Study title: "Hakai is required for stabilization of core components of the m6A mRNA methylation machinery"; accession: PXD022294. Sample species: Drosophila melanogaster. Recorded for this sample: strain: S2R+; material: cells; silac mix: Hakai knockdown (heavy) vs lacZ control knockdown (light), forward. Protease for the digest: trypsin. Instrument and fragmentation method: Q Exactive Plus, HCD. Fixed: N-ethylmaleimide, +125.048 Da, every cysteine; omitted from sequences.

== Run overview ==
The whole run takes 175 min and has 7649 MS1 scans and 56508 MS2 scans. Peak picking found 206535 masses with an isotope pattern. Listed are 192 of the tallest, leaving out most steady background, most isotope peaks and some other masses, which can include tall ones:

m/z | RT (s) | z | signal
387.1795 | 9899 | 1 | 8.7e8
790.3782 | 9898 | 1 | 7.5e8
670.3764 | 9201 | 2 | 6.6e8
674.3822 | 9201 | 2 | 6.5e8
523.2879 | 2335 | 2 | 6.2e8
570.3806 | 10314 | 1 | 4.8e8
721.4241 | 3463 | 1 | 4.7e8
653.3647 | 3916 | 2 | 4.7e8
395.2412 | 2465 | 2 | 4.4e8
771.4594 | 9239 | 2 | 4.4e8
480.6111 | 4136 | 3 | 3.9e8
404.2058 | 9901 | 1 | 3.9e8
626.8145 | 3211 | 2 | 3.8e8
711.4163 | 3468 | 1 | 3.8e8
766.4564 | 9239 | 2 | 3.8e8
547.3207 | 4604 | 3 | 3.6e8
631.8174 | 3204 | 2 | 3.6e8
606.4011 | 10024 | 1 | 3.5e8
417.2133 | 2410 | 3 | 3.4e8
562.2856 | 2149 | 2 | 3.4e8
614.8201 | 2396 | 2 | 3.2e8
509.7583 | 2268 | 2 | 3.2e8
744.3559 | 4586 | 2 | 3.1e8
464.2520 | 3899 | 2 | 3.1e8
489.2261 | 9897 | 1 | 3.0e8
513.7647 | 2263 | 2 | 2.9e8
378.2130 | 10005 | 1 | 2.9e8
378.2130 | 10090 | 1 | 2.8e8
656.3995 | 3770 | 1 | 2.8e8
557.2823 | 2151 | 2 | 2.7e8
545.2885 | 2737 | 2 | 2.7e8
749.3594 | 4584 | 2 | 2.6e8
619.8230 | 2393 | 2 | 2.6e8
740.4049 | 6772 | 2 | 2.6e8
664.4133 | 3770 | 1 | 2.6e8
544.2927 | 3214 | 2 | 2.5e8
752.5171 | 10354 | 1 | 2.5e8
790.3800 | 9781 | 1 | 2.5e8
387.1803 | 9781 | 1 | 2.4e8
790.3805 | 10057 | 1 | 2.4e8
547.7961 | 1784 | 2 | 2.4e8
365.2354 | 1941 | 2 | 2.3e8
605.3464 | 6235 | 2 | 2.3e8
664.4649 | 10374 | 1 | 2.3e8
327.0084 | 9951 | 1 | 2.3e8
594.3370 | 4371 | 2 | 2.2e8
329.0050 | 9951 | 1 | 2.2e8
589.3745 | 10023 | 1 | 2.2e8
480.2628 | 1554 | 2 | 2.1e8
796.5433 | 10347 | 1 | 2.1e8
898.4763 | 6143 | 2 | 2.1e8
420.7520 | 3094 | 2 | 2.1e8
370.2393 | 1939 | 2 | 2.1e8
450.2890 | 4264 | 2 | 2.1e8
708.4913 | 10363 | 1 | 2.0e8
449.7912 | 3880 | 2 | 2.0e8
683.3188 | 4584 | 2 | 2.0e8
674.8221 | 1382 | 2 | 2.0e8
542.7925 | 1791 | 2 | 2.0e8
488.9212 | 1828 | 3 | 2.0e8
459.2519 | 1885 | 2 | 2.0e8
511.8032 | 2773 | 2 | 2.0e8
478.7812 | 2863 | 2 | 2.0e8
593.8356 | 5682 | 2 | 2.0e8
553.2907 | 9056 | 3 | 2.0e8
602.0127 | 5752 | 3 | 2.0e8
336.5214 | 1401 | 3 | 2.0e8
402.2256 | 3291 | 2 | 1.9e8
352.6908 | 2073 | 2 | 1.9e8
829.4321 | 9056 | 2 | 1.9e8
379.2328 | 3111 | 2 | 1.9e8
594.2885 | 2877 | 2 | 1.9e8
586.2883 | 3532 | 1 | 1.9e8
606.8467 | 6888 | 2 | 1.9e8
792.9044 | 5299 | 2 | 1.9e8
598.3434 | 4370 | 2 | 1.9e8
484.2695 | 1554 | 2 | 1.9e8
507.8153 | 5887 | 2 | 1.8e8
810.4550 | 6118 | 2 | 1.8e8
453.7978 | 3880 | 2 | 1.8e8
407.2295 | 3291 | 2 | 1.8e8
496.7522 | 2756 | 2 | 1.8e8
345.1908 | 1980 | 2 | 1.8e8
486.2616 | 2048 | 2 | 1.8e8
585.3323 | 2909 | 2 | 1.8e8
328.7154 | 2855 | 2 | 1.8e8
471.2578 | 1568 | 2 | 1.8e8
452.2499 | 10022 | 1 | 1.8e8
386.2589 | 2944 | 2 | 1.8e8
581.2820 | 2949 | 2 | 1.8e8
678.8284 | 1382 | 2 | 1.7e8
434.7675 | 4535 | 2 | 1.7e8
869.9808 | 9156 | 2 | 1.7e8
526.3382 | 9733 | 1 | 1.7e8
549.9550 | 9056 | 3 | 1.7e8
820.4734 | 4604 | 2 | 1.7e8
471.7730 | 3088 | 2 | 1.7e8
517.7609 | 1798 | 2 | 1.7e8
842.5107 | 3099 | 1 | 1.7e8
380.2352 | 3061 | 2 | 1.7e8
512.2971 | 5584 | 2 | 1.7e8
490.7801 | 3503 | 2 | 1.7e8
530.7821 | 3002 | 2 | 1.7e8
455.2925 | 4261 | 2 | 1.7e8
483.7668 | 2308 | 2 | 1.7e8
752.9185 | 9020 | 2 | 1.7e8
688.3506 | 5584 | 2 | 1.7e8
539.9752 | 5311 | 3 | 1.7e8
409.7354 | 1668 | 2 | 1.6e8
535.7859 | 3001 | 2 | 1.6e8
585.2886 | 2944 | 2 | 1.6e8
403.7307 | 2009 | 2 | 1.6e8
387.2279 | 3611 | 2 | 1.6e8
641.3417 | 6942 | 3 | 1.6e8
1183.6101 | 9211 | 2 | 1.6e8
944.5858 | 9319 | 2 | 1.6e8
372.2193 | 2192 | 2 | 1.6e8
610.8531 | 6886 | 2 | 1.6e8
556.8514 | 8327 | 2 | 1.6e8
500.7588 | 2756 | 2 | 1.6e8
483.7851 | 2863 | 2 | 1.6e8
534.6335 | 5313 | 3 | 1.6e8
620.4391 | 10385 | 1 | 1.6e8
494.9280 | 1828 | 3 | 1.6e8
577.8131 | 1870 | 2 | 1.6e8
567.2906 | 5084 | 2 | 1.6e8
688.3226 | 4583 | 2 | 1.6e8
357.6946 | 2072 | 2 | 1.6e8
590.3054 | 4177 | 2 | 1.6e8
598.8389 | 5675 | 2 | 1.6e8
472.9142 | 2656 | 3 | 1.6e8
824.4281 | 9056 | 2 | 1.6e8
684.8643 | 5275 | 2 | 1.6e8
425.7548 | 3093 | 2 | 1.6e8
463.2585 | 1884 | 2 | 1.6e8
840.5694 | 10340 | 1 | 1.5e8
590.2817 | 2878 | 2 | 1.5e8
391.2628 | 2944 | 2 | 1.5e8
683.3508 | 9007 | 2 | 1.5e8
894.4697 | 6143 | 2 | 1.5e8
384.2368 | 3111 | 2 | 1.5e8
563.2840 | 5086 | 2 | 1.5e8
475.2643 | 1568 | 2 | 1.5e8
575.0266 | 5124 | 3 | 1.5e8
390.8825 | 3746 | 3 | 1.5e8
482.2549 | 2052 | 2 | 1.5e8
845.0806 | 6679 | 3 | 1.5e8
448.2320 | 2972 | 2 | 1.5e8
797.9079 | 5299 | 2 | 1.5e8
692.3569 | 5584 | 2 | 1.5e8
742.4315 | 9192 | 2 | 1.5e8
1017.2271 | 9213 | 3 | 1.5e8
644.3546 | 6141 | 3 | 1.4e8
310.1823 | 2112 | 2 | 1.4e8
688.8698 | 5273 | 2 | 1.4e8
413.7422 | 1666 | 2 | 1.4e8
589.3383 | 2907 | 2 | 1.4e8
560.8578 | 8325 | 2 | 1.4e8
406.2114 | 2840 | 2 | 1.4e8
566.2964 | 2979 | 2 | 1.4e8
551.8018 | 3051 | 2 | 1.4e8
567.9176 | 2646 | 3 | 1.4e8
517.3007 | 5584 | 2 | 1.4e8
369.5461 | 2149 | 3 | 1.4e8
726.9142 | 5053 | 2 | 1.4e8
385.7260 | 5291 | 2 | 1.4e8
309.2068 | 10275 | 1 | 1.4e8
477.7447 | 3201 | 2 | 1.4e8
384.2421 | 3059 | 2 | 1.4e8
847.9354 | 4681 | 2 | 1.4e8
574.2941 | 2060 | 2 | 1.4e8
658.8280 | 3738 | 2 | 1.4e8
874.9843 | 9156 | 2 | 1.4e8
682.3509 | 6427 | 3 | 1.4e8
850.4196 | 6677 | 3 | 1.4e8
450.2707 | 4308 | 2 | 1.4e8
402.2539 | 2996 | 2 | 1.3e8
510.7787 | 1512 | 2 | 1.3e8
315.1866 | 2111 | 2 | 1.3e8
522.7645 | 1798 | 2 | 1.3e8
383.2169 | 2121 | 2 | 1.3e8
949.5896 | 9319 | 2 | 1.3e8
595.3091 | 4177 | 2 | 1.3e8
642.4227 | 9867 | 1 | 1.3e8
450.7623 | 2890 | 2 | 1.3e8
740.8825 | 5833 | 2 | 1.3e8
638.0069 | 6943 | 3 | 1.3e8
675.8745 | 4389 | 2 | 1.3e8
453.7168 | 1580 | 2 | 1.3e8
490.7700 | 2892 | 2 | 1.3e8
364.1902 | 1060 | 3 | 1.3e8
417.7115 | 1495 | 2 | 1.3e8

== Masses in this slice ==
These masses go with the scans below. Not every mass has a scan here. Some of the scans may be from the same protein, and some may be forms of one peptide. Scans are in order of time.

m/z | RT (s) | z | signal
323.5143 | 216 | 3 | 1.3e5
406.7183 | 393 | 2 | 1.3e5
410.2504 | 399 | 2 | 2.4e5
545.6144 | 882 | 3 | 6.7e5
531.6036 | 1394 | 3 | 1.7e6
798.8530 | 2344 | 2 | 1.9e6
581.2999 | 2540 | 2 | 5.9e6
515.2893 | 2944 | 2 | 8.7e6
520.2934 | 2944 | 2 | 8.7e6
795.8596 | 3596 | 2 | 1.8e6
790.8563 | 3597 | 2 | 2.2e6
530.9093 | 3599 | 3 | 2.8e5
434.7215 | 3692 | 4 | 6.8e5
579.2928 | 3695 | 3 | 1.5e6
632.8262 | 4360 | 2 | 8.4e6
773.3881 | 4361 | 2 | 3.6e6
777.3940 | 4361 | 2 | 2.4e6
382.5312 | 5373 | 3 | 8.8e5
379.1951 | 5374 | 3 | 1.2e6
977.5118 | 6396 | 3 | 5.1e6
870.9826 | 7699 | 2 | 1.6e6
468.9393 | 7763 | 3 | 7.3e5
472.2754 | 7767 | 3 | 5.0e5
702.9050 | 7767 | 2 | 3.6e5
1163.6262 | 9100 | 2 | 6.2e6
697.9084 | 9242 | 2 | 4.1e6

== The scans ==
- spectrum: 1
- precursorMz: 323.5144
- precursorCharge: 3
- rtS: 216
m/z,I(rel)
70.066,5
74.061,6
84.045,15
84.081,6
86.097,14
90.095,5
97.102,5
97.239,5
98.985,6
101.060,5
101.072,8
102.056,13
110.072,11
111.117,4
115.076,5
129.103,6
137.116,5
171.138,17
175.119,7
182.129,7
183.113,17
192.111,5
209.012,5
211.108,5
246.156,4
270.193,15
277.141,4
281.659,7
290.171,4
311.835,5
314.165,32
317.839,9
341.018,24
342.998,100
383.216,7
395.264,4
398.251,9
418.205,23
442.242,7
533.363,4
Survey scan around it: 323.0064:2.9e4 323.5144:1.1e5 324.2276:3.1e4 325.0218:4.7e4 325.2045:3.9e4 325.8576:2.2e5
Top candidate: RLQESAHK
Match confidence: firm, 98%
Fragment ions: {"74.06": "y1(2+)", "442.24": "y4", "270.19": "b2", "398.25": "b3", "129.10": "y1-H2O", "277.14": "y5-H2O(2+)", "317.84": "precursor-NH3(3+)", "84.05": "imm. E-H2O", "84.08": "imm. K-NH3", "86.10": "imm. L/I", "101.07": "imm. Q", "102.06": "imm. E", "110.07": "imm. H"}

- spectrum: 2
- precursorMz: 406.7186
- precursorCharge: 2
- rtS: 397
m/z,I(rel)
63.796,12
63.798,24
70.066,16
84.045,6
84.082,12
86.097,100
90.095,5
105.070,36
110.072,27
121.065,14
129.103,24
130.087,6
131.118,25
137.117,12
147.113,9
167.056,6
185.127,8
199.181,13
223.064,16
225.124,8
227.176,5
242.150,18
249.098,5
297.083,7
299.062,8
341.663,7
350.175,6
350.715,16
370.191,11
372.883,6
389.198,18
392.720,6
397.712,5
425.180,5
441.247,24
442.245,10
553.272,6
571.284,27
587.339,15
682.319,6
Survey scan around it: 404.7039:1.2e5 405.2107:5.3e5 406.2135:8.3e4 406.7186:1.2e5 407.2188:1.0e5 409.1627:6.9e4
Top candidate: LQESAHK
Match confidence: good, 85%
Fragment ions: {"147.11": "y1", "442.25": "y4", "571.28": "y5", "350.18": "y6(2+)", "242.15": "b2", "129.10": "y1-H2O", "130.09": "y1-NH3", "553.27": "y5-H2O", "682.32": "y6-NH3", "341.66": "y6-NH3(2+)", "225.12": "b2-NH3", "397.71": "precursor-H2O(2+)", "425.18": "int(ESAH)", "84.05": "imm. E-H2O", "84.08": "imm. K-NH3", "86.10": "imm. L/I", "110.07": "imm. H"}

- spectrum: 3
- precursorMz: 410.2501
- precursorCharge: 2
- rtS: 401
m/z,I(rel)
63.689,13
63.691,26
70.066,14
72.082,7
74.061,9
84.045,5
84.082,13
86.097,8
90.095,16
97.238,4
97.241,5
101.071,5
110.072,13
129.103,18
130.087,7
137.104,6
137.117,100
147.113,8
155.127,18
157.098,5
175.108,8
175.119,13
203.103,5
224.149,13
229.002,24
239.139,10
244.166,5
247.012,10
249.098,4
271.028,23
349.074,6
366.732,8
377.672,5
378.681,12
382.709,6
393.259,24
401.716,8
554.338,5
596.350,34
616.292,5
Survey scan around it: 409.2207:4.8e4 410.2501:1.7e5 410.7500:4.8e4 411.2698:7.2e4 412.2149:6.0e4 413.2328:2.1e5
Top candidate: SK(+8)AELQK(+8)
Match confidence: good, 95%
Fragment ions: {"155.13": "y1", "596.35": "y5", "366.73": "y6(2+)", "224.15": "b2", "137.12": "y1-H2O", "84.05": "imm. E-H2O", "86.10": "imm. L/I", "101.07": "imm. Q"}

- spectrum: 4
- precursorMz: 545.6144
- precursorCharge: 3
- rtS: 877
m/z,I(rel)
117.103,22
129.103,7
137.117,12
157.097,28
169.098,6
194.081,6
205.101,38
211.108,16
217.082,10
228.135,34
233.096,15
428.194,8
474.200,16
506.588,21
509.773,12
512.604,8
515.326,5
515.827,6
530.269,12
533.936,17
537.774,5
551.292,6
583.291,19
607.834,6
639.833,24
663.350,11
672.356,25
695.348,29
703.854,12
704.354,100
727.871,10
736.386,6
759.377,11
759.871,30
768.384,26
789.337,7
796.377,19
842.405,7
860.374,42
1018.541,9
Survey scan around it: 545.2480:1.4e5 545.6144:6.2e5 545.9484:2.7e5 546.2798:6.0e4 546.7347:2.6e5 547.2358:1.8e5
Top candidate: VQELM(ox)SSEEEK(+8)R(+10)K(+8)
Match confidence: good, 90%
Fragment ions: {"1018.54": "y8", "509.77": "y8(2+)", "583.29": "y9(2+)", "639.83": "y10(2+)", "704.35": "y11(2+)", "768.38": "y12(2+)", "228.14": "b2", "137.12": "y1-H2O", "551.29": "y9-CH4SO(2+)", "607.83": "y10-CH4SO(2+)", "672.36": "y11-CH4SO(2+)", "695.35": "y11-H2O(2+)", "736.39": "y12-CH4SO(2+)", "759.38": "y12-H2O(2+)", "759.87": "y12-NH3(2+)", "211.11": "b2-NH3", "217.08": "int(SE)"}

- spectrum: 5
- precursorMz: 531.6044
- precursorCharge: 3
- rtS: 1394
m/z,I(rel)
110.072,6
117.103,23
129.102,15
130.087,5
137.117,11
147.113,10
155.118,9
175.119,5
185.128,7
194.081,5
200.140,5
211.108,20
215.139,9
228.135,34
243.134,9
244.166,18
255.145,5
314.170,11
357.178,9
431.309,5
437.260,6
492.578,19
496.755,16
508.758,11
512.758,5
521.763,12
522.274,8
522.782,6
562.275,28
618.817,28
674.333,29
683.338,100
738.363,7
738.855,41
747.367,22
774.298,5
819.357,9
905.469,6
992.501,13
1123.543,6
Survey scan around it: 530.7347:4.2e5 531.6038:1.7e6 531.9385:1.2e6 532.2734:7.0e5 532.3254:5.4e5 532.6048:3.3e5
Relative to scan 4, the neutral mass is about 42.03 Da lighter. Recurring here: that scan's b2. Shifted by that mass, divided by the ion's charge: scan 4's y9(2+) to 562.28, y10(2+) to 618.82, y11(2+) to 683.34, y12(2+) to 747.37.
Top candidate: VQELMSSEEEKRK
Match confidence: firm, 99%
Fragment ions: {"147.11": "y1", "431.31": "y3", "905.47": "y7", "992.50": "y8", "496.76": "y8(2+)", "1123.54": "y9", "562.28": "y9(2+)", "618.82": "y10(2+)", "683.34": "y11(2+)", "747.37": "y12(2+)", "228.14": "b2", "357.18": "b3", "129.10": "y1-H2O", "130.09": "y1-NH3", "674.33": "y11-H2O(2+)", "738.36": "y12-H2O(2+)", "738.86": "y12-NH3(2+)", "211.11": "b2-NH3", "200.14": "a2", "215.14": "int(EL-CO)", "243.13": "int(EL)"}

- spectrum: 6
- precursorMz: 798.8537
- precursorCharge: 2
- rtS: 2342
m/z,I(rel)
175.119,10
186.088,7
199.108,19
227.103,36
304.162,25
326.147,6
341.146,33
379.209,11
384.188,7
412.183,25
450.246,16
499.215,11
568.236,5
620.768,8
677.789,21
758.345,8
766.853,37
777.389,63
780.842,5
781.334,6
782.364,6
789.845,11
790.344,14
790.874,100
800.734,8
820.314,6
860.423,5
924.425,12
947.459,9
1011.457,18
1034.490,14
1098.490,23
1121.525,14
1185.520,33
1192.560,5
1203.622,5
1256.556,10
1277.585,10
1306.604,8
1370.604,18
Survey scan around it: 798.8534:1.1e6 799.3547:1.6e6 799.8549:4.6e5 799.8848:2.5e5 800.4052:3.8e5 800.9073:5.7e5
Top candidate: PENASSSM(ox)PTEAGFR
Match confidence: firm, 99%
Fragment ions: {"175.12": "y1", "379.21": "y3", "450.25": "y4", "777.39": "y7", "924.43": "y8", "1011.46": "y9", "1098.49": "y10", "1185.52": "y11", "1256.56": "y12", "1370.60": "y13", "227.10": "b2", "341.15": "b3", "412.18": "b4", "499.22": "b5", "820.31": "b8", "860.42": "y8-CH4SO", "947.46": "y9-CH4SO", "1034.49": "y10-CH4SO", "1121.53": "y11-CH4SO", "1192.56": "y12-CH4SO", "1306.60": "y13-CH4SO", "568.24": "b6-H2O", "199.11": "a2", "384.19": "a4", "766.85": "precursor-CH4SO(2+)", "789.85": "precursor-H2O(2+)", "790.34": "precursor-NH3(2+)", "186.09": "int(NA)"}

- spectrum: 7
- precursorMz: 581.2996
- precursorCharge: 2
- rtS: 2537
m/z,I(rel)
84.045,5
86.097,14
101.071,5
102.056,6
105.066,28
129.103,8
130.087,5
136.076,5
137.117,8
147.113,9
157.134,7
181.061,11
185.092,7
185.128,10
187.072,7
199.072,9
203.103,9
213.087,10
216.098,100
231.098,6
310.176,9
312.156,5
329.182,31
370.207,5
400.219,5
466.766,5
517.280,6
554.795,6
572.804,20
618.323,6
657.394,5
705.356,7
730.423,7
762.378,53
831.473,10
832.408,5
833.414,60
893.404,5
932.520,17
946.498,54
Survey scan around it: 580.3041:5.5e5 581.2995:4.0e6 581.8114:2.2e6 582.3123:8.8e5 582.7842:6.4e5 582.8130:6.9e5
Top candidate: SQLAGSTFGQR(+10)
Match confidence: firm, 99%
Fragment ions: {"185.13": "y1", "370.21": "y3", "517.28": "y4", "618.32": "y5", "705.36": "y6", "762.38": "y7", "833.41": "y8", "946.50": "y9", "216.10": "b2", "329.18": "b3", "400.22": "b4", "199.07": "b2-NH3", "312.16": "b3-NH3", "84.05": "imm. Q-NH3", "86.10": "imm. L/I", "101.07": "imm. Q"}

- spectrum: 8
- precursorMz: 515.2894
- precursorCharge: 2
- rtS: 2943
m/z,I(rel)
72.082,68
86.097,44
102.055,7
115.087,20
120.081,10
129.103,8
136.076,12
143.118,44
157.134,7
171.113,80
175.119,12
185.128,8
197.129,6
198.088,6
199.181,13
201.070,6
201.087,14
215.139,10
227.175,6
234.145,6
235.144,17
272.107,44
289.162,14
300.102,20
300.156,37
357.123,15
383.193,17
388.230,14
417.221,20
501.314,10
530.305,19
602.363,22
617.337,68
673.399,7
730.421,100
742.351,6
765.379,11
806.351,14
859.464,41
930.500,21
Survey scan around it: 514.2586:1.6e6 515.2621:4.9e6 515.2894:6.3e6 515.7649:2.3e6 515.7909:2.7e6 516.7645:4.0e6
Top candidate: VAELSLQNR
Match confidence: firm, 99%
Fragment ions: {"175.12": "y1", "289.16": "y2", "417.22": "y3", "530.31": "y4", "617.34": "y5", "730.42": "y6", "859.46": "y7", "930.50": "y8", "171.11": "b2", "300.16": "b3", "143.12": "a2", "201.09": "int(AE)", "72.08": "imm. V", "86.10": "imm. L/I", "102.06": "imm. E"}
Further peaks fit a co-eluting peptide: ACGATIVNR, charge 2, m/z 515.26; its peaks: b2 300.10, b3 357.12, y3 388.23, y4 501.31, y5 602.36, y6 673.40

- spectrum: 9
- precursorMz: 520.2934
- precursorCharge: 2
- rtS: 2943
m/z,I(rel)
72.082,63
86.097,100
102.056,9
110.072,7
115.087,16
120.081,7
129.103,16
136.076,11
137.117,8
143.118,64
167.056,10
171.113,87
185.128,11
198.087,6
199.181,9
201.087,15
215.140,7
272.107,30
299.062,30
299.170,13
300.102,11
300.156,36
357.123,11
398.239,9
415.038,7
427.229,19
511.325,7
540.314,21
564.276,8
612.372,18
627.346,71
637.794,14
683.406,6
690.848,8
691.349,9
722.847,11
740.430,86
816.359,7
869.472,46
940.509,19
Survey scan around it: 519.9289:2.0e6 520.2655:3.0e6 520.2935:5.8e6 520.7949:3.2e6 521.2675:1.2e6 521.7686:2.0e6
Relative to scan 8, this peptide measures about 10.01 Da heavier. Recurring here: scan 8's b2 and b3. Moved by the same mass: scan 8's y1 to 185.13, y2 to 299.17, y3 to 427.23, y4 to 540.31, y5 to 627.35.
Top candidate: VAELSLQNR(+10)
Match confidence: firm, 99%
Fragment ions: {"185.13": "y1", "299.17": "y2", "427.23": "y3", "540.31": "y4", "627.35": "y5", "740.43": "y6", "869.47": "y7", "940.51": "y8", "171.11": "b2", "300.16": "b3", "143.12": "a2", "201.09": "int(AE)", "72.08": "imm. V", "86.10": "imm. L/I", "102.06": "imm. E"}

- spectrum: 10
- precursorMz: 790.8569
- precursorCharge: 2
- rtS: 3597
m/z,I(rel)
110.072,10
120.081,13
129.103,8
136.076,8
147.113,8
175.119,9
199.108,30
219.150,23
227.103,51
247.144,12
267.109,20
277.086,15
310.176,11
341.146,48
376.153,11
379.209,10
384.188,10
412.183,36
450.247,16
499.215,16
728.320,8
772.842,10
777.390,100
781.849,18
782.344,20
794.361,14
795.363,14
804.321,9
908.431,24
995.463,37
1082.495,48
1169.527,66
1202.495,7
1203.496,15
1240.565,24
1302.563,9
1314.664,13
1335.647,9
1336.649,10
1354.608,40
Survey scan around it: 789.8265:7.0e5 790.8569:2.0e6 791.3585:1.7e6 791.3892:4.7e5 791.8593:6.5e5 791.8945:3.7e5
Relative to scan 6, the neutral mass is about 15.99 Da lighter. The peaks in common include that scan's b2, b3, b4, b5, y1, y3, y4 and y7. Moved by the same mass: scan 6's b8 to 804.32, y8 to 908.43, y9 to 995.46, y10 to 1082.50, y11 to 1169.53.
Top candidate: PENASSSMPTEAGFR
Match confidence: firm, 99%
Fragment ions: {"175.12": "y1", "379.21": "y3", "450.25": "y4", "777.39": "y7", "908.43": "y8", "995.46": "y9", "1082.50": "y10", "1169.53": "y11", "1240.57": "y12", "1354.61": "y13", "227.10": "b2", "341.15": "b3", "412.18": "b4", "499.22": "b5", "804.32": "b8", "1202.50": "b12", "199.11": "a2", "384.19": "a4", "781.85": "precursor-H2O(2+)", "782.34": "precursor-NH3(2+)", "120.08": "imm. F"}

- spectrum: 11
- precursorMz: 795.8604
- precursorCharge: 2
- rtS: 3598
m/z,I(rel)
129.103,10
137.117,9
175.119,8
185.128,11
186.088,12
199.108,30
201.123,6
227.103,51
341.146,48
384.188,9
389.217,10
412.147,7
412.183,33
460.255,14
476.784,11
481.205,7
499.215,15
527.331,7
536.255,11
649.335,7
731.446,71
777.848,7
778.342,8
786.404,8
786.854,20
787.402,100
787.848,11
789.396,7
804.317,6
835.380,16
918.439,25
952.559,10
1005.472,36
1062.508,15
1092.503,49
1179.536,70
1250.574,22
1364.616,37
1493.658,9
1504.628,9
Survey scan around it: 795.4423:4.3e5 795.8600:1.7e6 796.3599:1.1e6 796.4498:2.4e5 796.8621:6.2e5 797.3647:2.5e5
Relative to scan 10, the neutral mass is about 10.01 Da heavier. Shared peaks include that scan's b2, b3, b4, b5 and b8. Shifted by that mass: that scan's y1 to 185.13, y3 to 389.22, y4 to 460.26, y7 to 787.40, y8 to 918.44.
Top candidate: PENASSSMPTEAGFR(+10)
Match confidence: firm, 99%
Fragment ions: {"185.13": "y1", "389.22": "y3", "460.26": "y4", "787.40": "y7", "918.44": "y8", "1005.47": "y9", "1092.50": "y10", "1179.54": "y11", "1250.57": "y12", "1364.62": "y13", "1493.66": "y14", "227.10": "b2", "341.15": "b3", "412.18": "b4", "499.22": "b5", "804.32": "b8", "481.21": "b5-H2O", "199.11": "a2", "384.19": "a4", "786.85": "precursor-H2O(2+)", "186.09": "int(NA)"}

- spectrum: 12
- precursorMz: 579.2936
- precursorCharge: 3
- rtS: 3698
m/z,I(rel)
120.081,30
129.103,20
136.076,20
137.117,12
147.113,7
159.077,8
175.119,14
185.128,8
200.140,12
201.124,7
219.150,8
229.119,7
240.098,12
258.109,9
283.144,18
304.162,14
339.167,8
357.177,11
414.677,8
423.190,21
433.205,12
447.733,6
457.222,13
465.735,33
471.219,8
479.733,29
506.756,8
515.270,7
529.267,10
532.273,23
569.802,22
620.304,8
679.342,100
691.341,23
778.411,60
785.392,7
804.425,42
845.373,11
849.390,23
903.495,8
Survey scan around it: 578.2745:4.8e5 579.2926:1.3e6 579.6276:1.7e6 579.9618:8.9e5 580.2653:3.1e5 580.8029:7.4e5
Top candidate: KHFGNM(ox)NLVFVEER
Match confidence: firm, 99%
Fragment ions: {"175.12": "y1", "304.16": "y2", "433.21": "y3", "532.27": "y4", "679.34": "y5", "778.41": "y6", "845.37": "b7", "423.19": "b7(2+)", "479.73": "b8(2+)", "529.27": "b9(2+)", "414.68": "b7-NH3(2+)", "471.22": "b8-NH3(2+)", "201.12": "int(VE-CO)", "229.12": "int(VE)", "120.08": "imm. F"}

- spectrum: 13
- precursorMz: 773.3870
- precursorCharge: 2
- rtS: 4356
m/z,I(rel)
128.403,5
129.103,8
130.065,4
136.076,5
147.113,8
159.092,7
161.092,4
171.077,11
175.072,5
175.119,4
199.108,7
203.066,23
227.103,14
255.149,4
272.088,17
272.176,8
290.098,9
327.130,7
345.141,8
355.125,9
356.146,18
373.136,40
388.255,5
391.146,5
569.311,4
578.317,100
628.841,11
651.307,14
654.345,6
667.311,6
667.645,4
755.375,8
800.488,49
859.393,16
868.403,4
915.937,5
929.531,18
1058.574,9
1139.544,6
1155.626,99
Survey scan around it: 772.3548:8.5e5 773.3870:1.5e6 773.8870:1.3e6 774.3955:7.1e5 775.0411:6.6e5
Top candidate: SDSTPEEPTTLAGIK
Match confidence: firm, 99%
Fragment ions: {"147.11": "y1", "388.26": "y4", "800.49": "y8", "929.53": "y9", "1058.57": "y10", "1155.63": "y11", "578.32": "y11(2+)", "628.84": "y12(2+)", "203.07": "b2", "290.10": "b3", "391.15": "b4", "129.10": "y1-H2O", "569.31": "y11-H2O(2+)", "272.09": "b3-H2O", "373.14": "b4-H2O", "175.07": "a2", "199.11": "int(TP)", "227.10": "int(PE)", "356.15": "int(PEE)"}

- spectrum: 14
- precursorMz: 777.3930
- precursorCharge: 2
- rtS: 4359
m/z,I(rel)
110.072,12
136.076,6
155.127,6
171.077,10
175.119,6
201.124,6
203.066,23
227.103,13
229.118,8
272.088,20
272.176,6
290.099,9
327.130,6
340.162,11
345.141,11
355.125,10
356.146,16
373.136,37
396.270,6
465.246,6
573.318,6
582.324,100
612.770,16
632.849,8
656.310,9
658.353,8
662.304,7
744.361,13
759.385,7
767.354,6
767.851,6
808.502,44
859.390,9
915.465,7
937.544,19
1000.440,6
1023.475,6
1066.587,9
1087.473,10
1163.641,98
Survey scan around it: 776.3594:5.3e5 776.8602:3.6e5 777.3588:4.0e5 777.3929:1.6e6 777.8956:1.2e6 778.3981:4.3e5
Compared with scan 13, this peptide measures about 8.01 Da heavier. Shared peaks include scan 13's b2 and b3. Shifted by that mass: scan 13's y1 to 155.13, y4 to 396.27, y8 to 808.50, y9 to 937.54, y10 to 1066.59.
Top candidate: SDSTPEEPTTLAGIK(+8)
Match confidence: firm, 99%
Fragment ions: {"155.13": "y1", "396.27": "y4", "808.50": "y8", "937.54": "y9", "1066.59": "y10", "1163.64": "y11", "582.32": "y11(2+)", "632.85": "y12(2+)", "203.07": "b2", "290.10": "b3", "573.32": "y11-H2O(2+)", "272.09": "b3-H2O", "373.14": "b4-H2O", "227.10": "int(PE)", "356.15": "int(PEE)"}

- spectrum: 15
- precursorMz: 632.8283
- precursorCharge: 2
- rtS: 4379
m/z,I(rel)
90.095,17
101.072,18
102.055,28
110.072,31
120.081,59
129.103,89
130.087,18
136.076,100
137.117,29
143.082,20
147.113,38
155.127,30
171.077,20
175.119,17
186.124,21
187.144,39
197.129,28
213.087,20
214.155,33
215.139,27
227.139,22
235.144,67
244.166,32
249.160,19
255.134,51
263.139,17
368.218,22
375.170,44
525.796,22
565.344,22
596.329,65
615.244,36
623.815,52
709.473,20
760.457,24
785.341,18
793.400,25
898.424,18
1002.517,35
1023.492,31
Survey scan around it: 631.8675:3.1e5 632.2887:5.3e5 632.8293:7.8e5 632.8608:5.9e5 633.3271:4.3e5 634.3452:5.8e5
Top candidate: QITECPEALK(+8)
Match confidence: tentative, 50%
Fragment ions: {"155.13": "y1", "565.34": "y5", "793.40": "y6", "1023.49": "y8", "137.12": "y1-H2O", "101.07": "a1", "214.16": "a2", "623.82": "precursor-H2O(2+)", "102.06": "imm. E"}

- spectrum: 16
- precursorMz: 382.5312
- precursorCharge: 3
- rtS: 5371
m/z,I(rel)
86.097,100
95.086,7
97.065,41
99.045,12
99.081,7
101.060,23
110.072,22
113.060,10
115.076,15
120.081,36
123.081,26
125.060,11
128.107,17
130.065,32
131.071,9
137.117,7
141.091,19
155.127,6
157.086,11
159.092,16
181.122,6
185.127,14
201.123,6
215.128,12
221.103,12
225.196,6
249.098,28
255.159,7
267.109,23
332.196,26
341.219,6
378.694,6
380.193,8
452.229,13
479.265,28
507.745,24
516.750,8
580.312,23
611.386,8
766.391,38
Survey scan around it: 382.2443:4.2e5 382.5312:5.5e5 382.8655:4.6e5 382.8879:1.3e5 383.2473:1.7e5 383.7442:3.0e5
Top candidate: LEHWTFFR(+10)
Match confidence: firm, 99%
Fragment ions: {"185.13": "y1", "332.20": "y2", "479.27": "y3", "580.31": "y4", "766.39": "y5", "452.23": "y6(2+)", "516.75": "y7(2+)", "380.19": "b3", "507.75": "y7-H2O(2+)", "249.10": "int(EH-H2O)", "267.11": "int(EH)", "86.10": "imm. L/I", "110.07": "imm. H", "120.08": "imm. F", "159.09": "imm. W"}

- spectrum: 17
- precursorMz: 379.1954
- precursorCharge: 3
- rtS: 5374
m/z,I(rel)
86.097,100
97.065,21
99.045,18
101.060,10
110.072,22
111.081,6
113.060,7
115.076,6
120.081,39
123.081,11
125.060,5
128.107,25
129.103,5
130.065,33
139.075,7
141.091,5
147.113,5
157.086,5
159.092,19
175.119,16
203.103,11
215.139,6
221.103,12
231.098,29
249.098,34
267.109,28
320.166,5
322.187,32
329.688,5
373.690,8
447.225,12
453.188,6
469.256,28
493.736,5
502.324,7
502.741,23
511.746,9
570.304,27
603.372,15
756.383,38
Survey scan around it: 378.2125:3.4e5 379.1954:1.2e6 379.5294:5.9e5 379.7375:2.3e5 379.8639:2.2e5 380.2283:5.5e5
Against scan 16, the neutral mass is about 10.01 Da lighter. Shifted by that mass: that scan's y1 to 175.12, y2 to 322.19, y3 to 469.26, y4 to 570.30, y5 to 756.38.
Top candidate: LEHWTFFR
Match confidence: firm, 99%
Fragment ions: {"175.12": "y1", "322.19": "y2", "469.26": "y3", "570.30": "y4", "756.38": "y5", "447.23": "y6(2+)", "511.75": "y7(2+)", "502.74": "y7-H2O(2+)", "215.14": "a2", "249.10": "int(EH-H2O)", "267.11": "int(EH)", "453.19": "int(EHW)", "86.10": "imm. L/I", "110.07": "imm. H", "120.08": "imm. F", "159.09": "imm. W"}

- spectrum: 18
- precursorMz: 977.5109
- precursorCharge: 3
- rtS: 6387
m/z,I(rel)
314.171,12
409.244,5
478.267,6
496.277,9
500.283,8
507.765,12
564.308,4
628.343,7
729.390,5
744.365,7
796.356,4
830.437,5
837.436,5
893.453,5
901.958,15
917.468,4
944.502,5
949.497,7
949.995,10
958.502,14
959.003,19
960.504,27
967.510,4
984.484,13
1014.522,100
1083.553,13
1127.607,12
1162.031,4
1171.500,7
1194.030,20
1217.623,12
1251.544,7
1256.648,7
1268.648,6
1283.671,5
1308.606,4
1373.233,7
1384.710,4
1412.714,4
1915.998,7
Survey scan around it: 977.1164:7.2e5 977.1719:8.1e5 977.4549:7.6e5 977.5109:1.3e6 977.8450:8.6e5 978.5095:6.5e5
Top candidate: SPPLTPGPHLGSIYQQELPSTTGAPVER at M+1
Match confidence: good, 90%
Fragment ions: {"500.28": "y4", "628.34": "y6", "729.39": "y7", "830.44": "y8", "917.47": "y9", "1014.52": "y10", "507.77": "y10(2+)", "1127.61": "y11", "564.31": "y11(2+)", "1256.65": "y12", "1384.71": "y13", "1217.62": "y23(2+)", "496.28": "b5", "837.44": "b16(2+)", "901.96": "b17(2+)", "1916.00": "b18", "958.50": "b18(2+)", "1083.55": "y20-NH3(2+)", "478.27": "b5-H2O", "893.45": "b17-NH3(2+)", "949.50": "b18-H2O(2+)", "950.00": "b18-NH3(2+)", "409.24": "int(PPLT)", "959.00": "b18(2+)+i"}

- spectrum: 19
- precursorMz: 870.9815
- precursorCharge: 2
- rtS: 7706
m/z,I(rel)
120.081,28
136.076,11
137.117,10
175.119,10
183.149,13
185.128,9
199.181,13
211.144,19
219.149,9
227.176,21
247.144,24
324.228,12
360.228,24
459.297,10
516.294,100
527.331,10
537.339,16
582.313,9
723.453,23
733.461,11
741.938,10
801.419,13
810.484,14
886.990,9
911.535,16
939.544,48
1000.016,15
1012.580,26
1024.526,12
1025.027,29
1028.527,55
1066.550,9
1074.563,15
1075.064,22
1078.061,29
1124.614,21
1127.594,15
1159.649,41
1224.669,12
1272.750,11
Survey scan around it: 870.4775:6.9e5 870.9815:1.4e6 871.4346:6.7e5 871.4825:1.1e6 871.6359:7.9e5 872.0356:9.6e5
Top candidate: EEPIIFTTSPVPVVGR
Match confidence: firm, 99%
Fragment ions: {"175.12": "y1", "527.33": "y5", "723.45": "y7", "810.48": "y8", "911.54": "y9", "1012.58": "y10", "1159.65": "y11", "741.94": "y14(2+)", "582.31": "b5", "324.23": "int(PII)", "120.08": "imm. F"}
Further peaks fit a co-eluting peptide: ILLEM(ox)NAPVNIPPFR, charge 2, m/z 870.48; its peaks: b2 227.18, y4 516.29, b7 801.42, y8 939.54, b11 1224.67

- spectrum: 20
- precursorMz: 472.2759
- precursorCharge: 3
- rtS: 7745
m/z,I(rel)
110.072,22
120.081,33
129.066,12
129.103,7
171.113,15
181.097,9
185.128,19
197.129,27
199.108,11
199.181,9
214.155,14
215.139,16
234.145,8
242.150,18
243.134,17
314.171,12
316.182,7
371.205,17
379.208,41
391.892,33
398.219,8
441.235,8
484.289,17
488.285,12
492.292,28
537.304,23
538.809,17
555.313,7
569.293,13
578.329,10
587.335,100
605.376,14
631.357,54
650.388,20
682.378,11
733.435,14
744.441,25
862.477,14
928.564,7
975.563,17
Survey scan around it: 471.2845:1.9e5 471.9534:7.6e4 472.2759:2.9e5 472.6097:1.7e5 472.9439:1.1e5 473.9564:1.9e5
Top candidate: AGLPTLEQLLGHR(+10)
Match confidence: firm, 99%
Fragment ions: {"185.13": "y1", "379.21": "y3", "492.29": "y4", "605.38": "y5", "733.44": "y6", "862.48": "y7", "975.56": "y8", "488.29": "y8(2+)", "538.81": "y9(2+)", "587.34": "y10(2+)", "391.89": "y10(3+)", "129.07": "b2", "242.15": "b3", "682.38": "b7", "578.33": "y10-H2O(2+)", "214.16": "a3", "171.11": "int(GL)", "181.10": "int(PT-H2O)", "197.13": "int(TL-H2O)", "199.11": "int(PT)", "215.14": "int(TL)", "243.13": "int(LE)", "441.24": "int(PTLE)", "569.29": "int(PTLEQ)", "110.07": "imm. H"}

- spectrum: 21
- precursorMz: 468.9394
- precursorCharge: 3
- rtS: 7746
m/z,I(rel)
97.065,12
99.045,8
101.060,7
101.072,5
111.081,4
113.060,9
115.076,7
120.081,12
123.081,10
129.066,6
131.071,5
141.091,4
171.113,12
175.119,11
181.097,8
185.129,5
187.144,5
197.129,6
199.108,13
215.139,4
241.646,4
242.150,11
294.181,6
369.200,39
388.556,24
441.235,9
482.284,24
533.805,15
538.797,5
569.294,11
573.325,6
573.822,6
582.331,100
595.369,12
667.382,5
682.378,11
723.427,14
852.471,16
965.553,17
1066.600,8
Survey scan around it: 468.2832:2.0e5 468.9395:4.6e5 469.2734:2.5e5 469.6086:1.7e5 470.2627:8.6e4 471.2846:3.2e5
Against scan 20, this peptide measures about 10.01 Da lighter. Recurring here: scan 20's b2, b3 and b7. Shifted by that mass: scan 20's y1 to 175.12, y3 to 369.20, y4 to 482.28, y5 to 595.37, y6 to 723.43.
Top candidate: AGLPTLEQLLGHR
Match confidence: firm, 99%
Fragment ions: {"175.12": "y1", "369.20": "y3", "482.28": "y4", "241.65": "y4(2+)", "595.37": "y5", "723.43": "y6", "852.47": "y7", "965.55": "y8", "1066.60": "y9", "533.81": "y9(2+)", "582.33": "y10(2+)", "388.56": "y10(3+)", "667.38": "y12(2+)", "129.07": "b2", "242.15": "b3", "682.38": "b7", "573.33": "y10-H2O(2+)", "573.82": "y10-NH3(2+)", "101.07": "a2", "171.11": "int(GL)", "181.10": "int(PT-H2O)", "187.14": "int(TL-CO)", "197.13": "int(TL-H2O)", "199.11": "int(PT)", "215.14": "int(TL)", "441.24": "int(PTLE)", "569.29": "int(PTLEQ)"}

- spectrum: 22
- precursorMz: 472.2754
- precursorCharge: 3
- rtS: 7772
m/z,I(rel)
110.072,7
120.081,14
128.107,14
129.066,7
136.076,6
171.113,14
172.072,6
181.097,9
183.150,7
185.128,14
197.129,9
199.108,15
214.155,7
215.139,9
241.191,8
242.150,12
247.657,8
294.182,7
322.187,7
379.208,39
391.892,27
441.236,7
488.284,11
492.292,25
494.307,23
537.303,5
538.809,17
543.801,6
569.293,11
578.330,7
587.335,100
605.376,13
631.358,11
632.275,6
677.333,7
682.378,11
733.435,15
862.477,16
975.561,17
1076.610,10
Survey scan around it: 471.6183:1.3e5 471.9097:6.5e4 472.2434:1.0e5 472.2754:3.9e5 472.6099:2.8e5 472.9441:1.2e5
Same precursor as scan 20 and at about the same time. The peaks in common include scan 20's y5, y6, y7, y8, y8(2+), y9(2+), y10(2+) and y10(3+).
Top candidate: AGLPTLEQLLGHR(+10)
Match confidence: firm, 99%
Fragment ions: {"185.13": "y1", "322.19": "y2", "379.21": "y3", "492.29": "y4", "605.38": "y5", "733.44": "y6", "862.48": "y7", "975.56": "y8", "488.28": "y8(2+)", "1076.61": "y9", "538.81": "y9(2+)", "587.34": "y10(2+)", "391.89": "y10(3+)", "129.07": "b2", "242.15": "b3", "682.38": "b7", "578.33": "y10-H2O(2+)", "214.16": "a3", "171.11": "int(GL)", "181.10": "int(PT-H2O)", "197.13": "int(TL-H2O)", "199.11": "int(PT)", "215.14": "int(TL)", "441.24": "int(PTLE)", "569.29": "int(PTLEQ)", "110.07": "imm. H"}

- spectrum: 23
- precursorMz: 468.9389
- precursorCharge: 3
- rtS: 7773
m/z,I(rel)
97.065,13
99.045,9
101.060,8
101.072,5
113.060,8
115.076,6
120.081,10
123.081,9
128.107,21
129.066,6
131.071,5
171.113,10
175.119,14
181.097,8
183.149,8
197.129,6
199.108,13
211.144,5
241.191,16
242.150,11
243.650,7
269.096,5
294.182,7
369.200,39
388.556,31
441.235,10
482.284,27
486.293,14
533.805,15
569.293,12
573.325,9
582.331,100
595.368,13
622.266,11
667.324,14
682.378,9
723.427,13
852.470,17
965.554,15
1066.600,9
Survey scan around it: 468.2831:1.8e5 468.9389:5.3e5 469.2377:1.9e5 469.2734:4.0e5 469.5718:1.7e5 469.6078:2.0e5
Same precursor as scan 21 and at about the same time. Recurring here: scan 21's y5, y6, y7, y8, y9, y9(2+), y10(2+) and y10(3+).
Top candidate: AGLPTLEQLLGHR
Match confidence: firm, 99%
Fragment ions: {"175.12": "y1", "369.20": "y3", "482.28": "y4", "595.37": "y5", "723.43": "y6", "852.47": "y7", "965.55": "y8", "1066.60": "y9", "533.81": "y9(2+)", "582.33": "y10(2+)", "388.56": "y10(3+)", "129.07": "b2", "242.15": "b3", "682.38": "b7", "573.33": "y10-H2O(2+)", "101.07": "a2", "171.11": "int(GL)", "181.10": "int(PT-H2O)", "183.15": "int(LP-CO)", "199.11": "int(PT)", "211.14": "int(LP)", "441.24": "int(PTLE)", "569.29": "int(PTLEQ)"}

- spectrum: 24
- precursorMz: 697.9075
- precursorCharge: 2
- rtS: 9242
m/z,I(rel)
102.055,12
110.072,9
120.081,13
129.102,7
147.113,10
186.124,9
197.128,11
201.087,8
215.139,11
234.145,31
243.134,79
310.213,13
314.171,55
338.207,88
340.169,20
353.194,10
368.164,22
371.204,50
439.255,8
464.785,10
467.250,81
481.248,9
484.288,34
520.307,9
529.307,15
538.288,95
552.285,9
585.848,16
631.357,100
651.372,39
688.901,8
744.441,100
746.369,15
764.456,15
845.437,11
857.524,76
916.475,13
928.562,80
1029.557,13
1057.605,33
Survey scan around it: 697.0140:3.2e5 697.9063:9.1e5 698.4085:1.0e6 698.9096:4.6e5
Top candidate: (pyro)-QILEALIFLHSK
Match confidence: firm, 99%
Fragment ions: {"147.11": "y1", "234.15": "y2", "371.20": "y3", "484.29": "y4", "631.36": "y5", "744.44": "y6", "857.52": "y7", "928.56": "y8", "464.79": "y8(2+)", "1057.61": "y9", "529.31": "y9(2+)", "585.85": "y10(2+)", "338.21": "b3", "467.25": "b4", "538.29": "b5", "651.37": "b6", "764.46": "b7", "129.10": "y1-H2O", "353.19": "y3-H2O", "197.13": "a2", "310.21": "a3", "439.26": "a4", "688.90": "precursor-H2O(2+)", "201.09": "int(EA)", "215.14": "int(LE-CO)", "243.13": "int(LE)", "314.17": "int(LEA)", "102.06": "imm. E", "110.07": "imm. H", "120.08": "imm. F"}

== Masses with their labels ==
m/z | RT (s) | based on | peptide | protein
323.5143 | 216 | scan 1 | RLQESAHK | LD35592p (Q9VK31)
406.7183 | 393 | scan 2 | LQESAHK | LD35592p (Q9VK31)
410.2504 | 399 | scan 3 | SK(+8)AELQK(+8) | LD35592p (Q9VK31)
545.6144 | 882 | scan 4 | VQELM(ox)SSEEEK(+8)R(+10)K(+8) | PX domain-containing protein kinase-like protein (A1Z782)
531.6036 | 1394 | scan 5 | VQELMSSEEEKRK | PX domain-containing protein kinase-like protein (A1Z782)
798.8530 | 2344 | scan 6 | PENASSSM(ox)PTEAGFR | LD35592p (Q9VK31)
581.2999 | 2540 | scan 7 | SQLAGSTFGQR(+10) | LD35592p (Q9VK31)
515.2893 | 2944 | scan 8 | VAELSLQNR | LD35592p (Q9VK31)
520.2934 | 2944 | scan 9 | VAELSLQNR(+10) | LD35592p (Q9VK31)
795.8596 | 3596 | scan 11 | PENASSSMPTEAGFR(+10) | LD35592p (Q9VK31)
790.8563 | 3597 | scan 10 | PENASSSMPTEAGFR | LD35592p (Q9VK31)
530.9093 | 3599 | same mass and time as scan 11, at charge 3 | PENASSSMPTEAGFR(+10) | LD35592p (Q9VK31)
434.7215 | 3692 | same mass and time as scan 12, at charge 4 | KHFGNM(ox)NLVFVEER | LD35592p (Q9VK31)
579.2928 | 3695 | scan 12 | KHFGNM(ox)NLVFVEER | LD35592p (Q9VK31)
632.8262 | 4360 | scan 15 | QITECPEALK(+8) (uncertain) | PX domain-containing protein kinase-like protein (A1Z782), if the peptide is right
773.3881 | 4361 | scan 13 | SDSTPEEPTTLAGIK | PX domain-containing protein kinase-like protein (A1Z782)
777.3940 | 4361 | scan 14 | SDSTPEEPTTLAGIK(+8) | PX domain-containing protein kinase-like protein (A1Z782)
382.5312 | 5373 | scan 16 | LEHWTFFR(+10) | LD35592p (Q9VK31)
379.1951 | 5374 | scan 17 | LEHWTFFR | LD35592p (Q9VK31)
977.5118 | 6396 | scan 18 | SPPLTPGPHLGSIYQQELPSTTGAPVER at M+1 | PX domain-containing protein kinase-like protein (A1Z782)
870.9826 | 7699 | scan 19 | EEPIIFTTSPVPVVGR | LD35592p (Q9VK31)
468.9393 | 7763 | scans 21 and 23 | AGLPTLEQLLGHR | PX domain-containing protein kinase-like protein (A1Z782)
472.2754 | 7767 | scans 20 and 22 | AGLPTLEQLLGHR(+10) | PX domain-containing protein kinase-like protein (A1Z782)
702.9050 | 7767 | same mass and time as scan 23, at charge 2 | AGLPTLEQLLGHR | PX domain-containing protein kinase-like protein (A1Z782)
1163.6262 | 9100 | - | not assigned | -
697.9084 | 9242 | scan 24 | (pyro)-QILEALIFLHSK | PX domain-containing protein kinase-like protein (A1Z782)

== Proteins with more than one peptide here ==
- Scans 1, 2, 3, 6, 7, 8, 9, 10, 11, 12, 16, 17 and 19: 9 peptides of LD35592p (Dmel\CG5439, Q9VK31). These scans cover residues 2-16, 20-30, 37-44, 224-239, 371-379, 435-442, 470-483 and 506-512 of its 520 residues.
- Scans 4, 5, 13, 14, 18, 20, 21, 22, 23 and 24: 5 peptides of PX domain-containing protein kinase-like protein (Dmel\CG8726, A1Z782). These scans cover residues 311-322, 421-433, 492-504 and 560-602 of its 646 residues. Scan 15 may belong here too.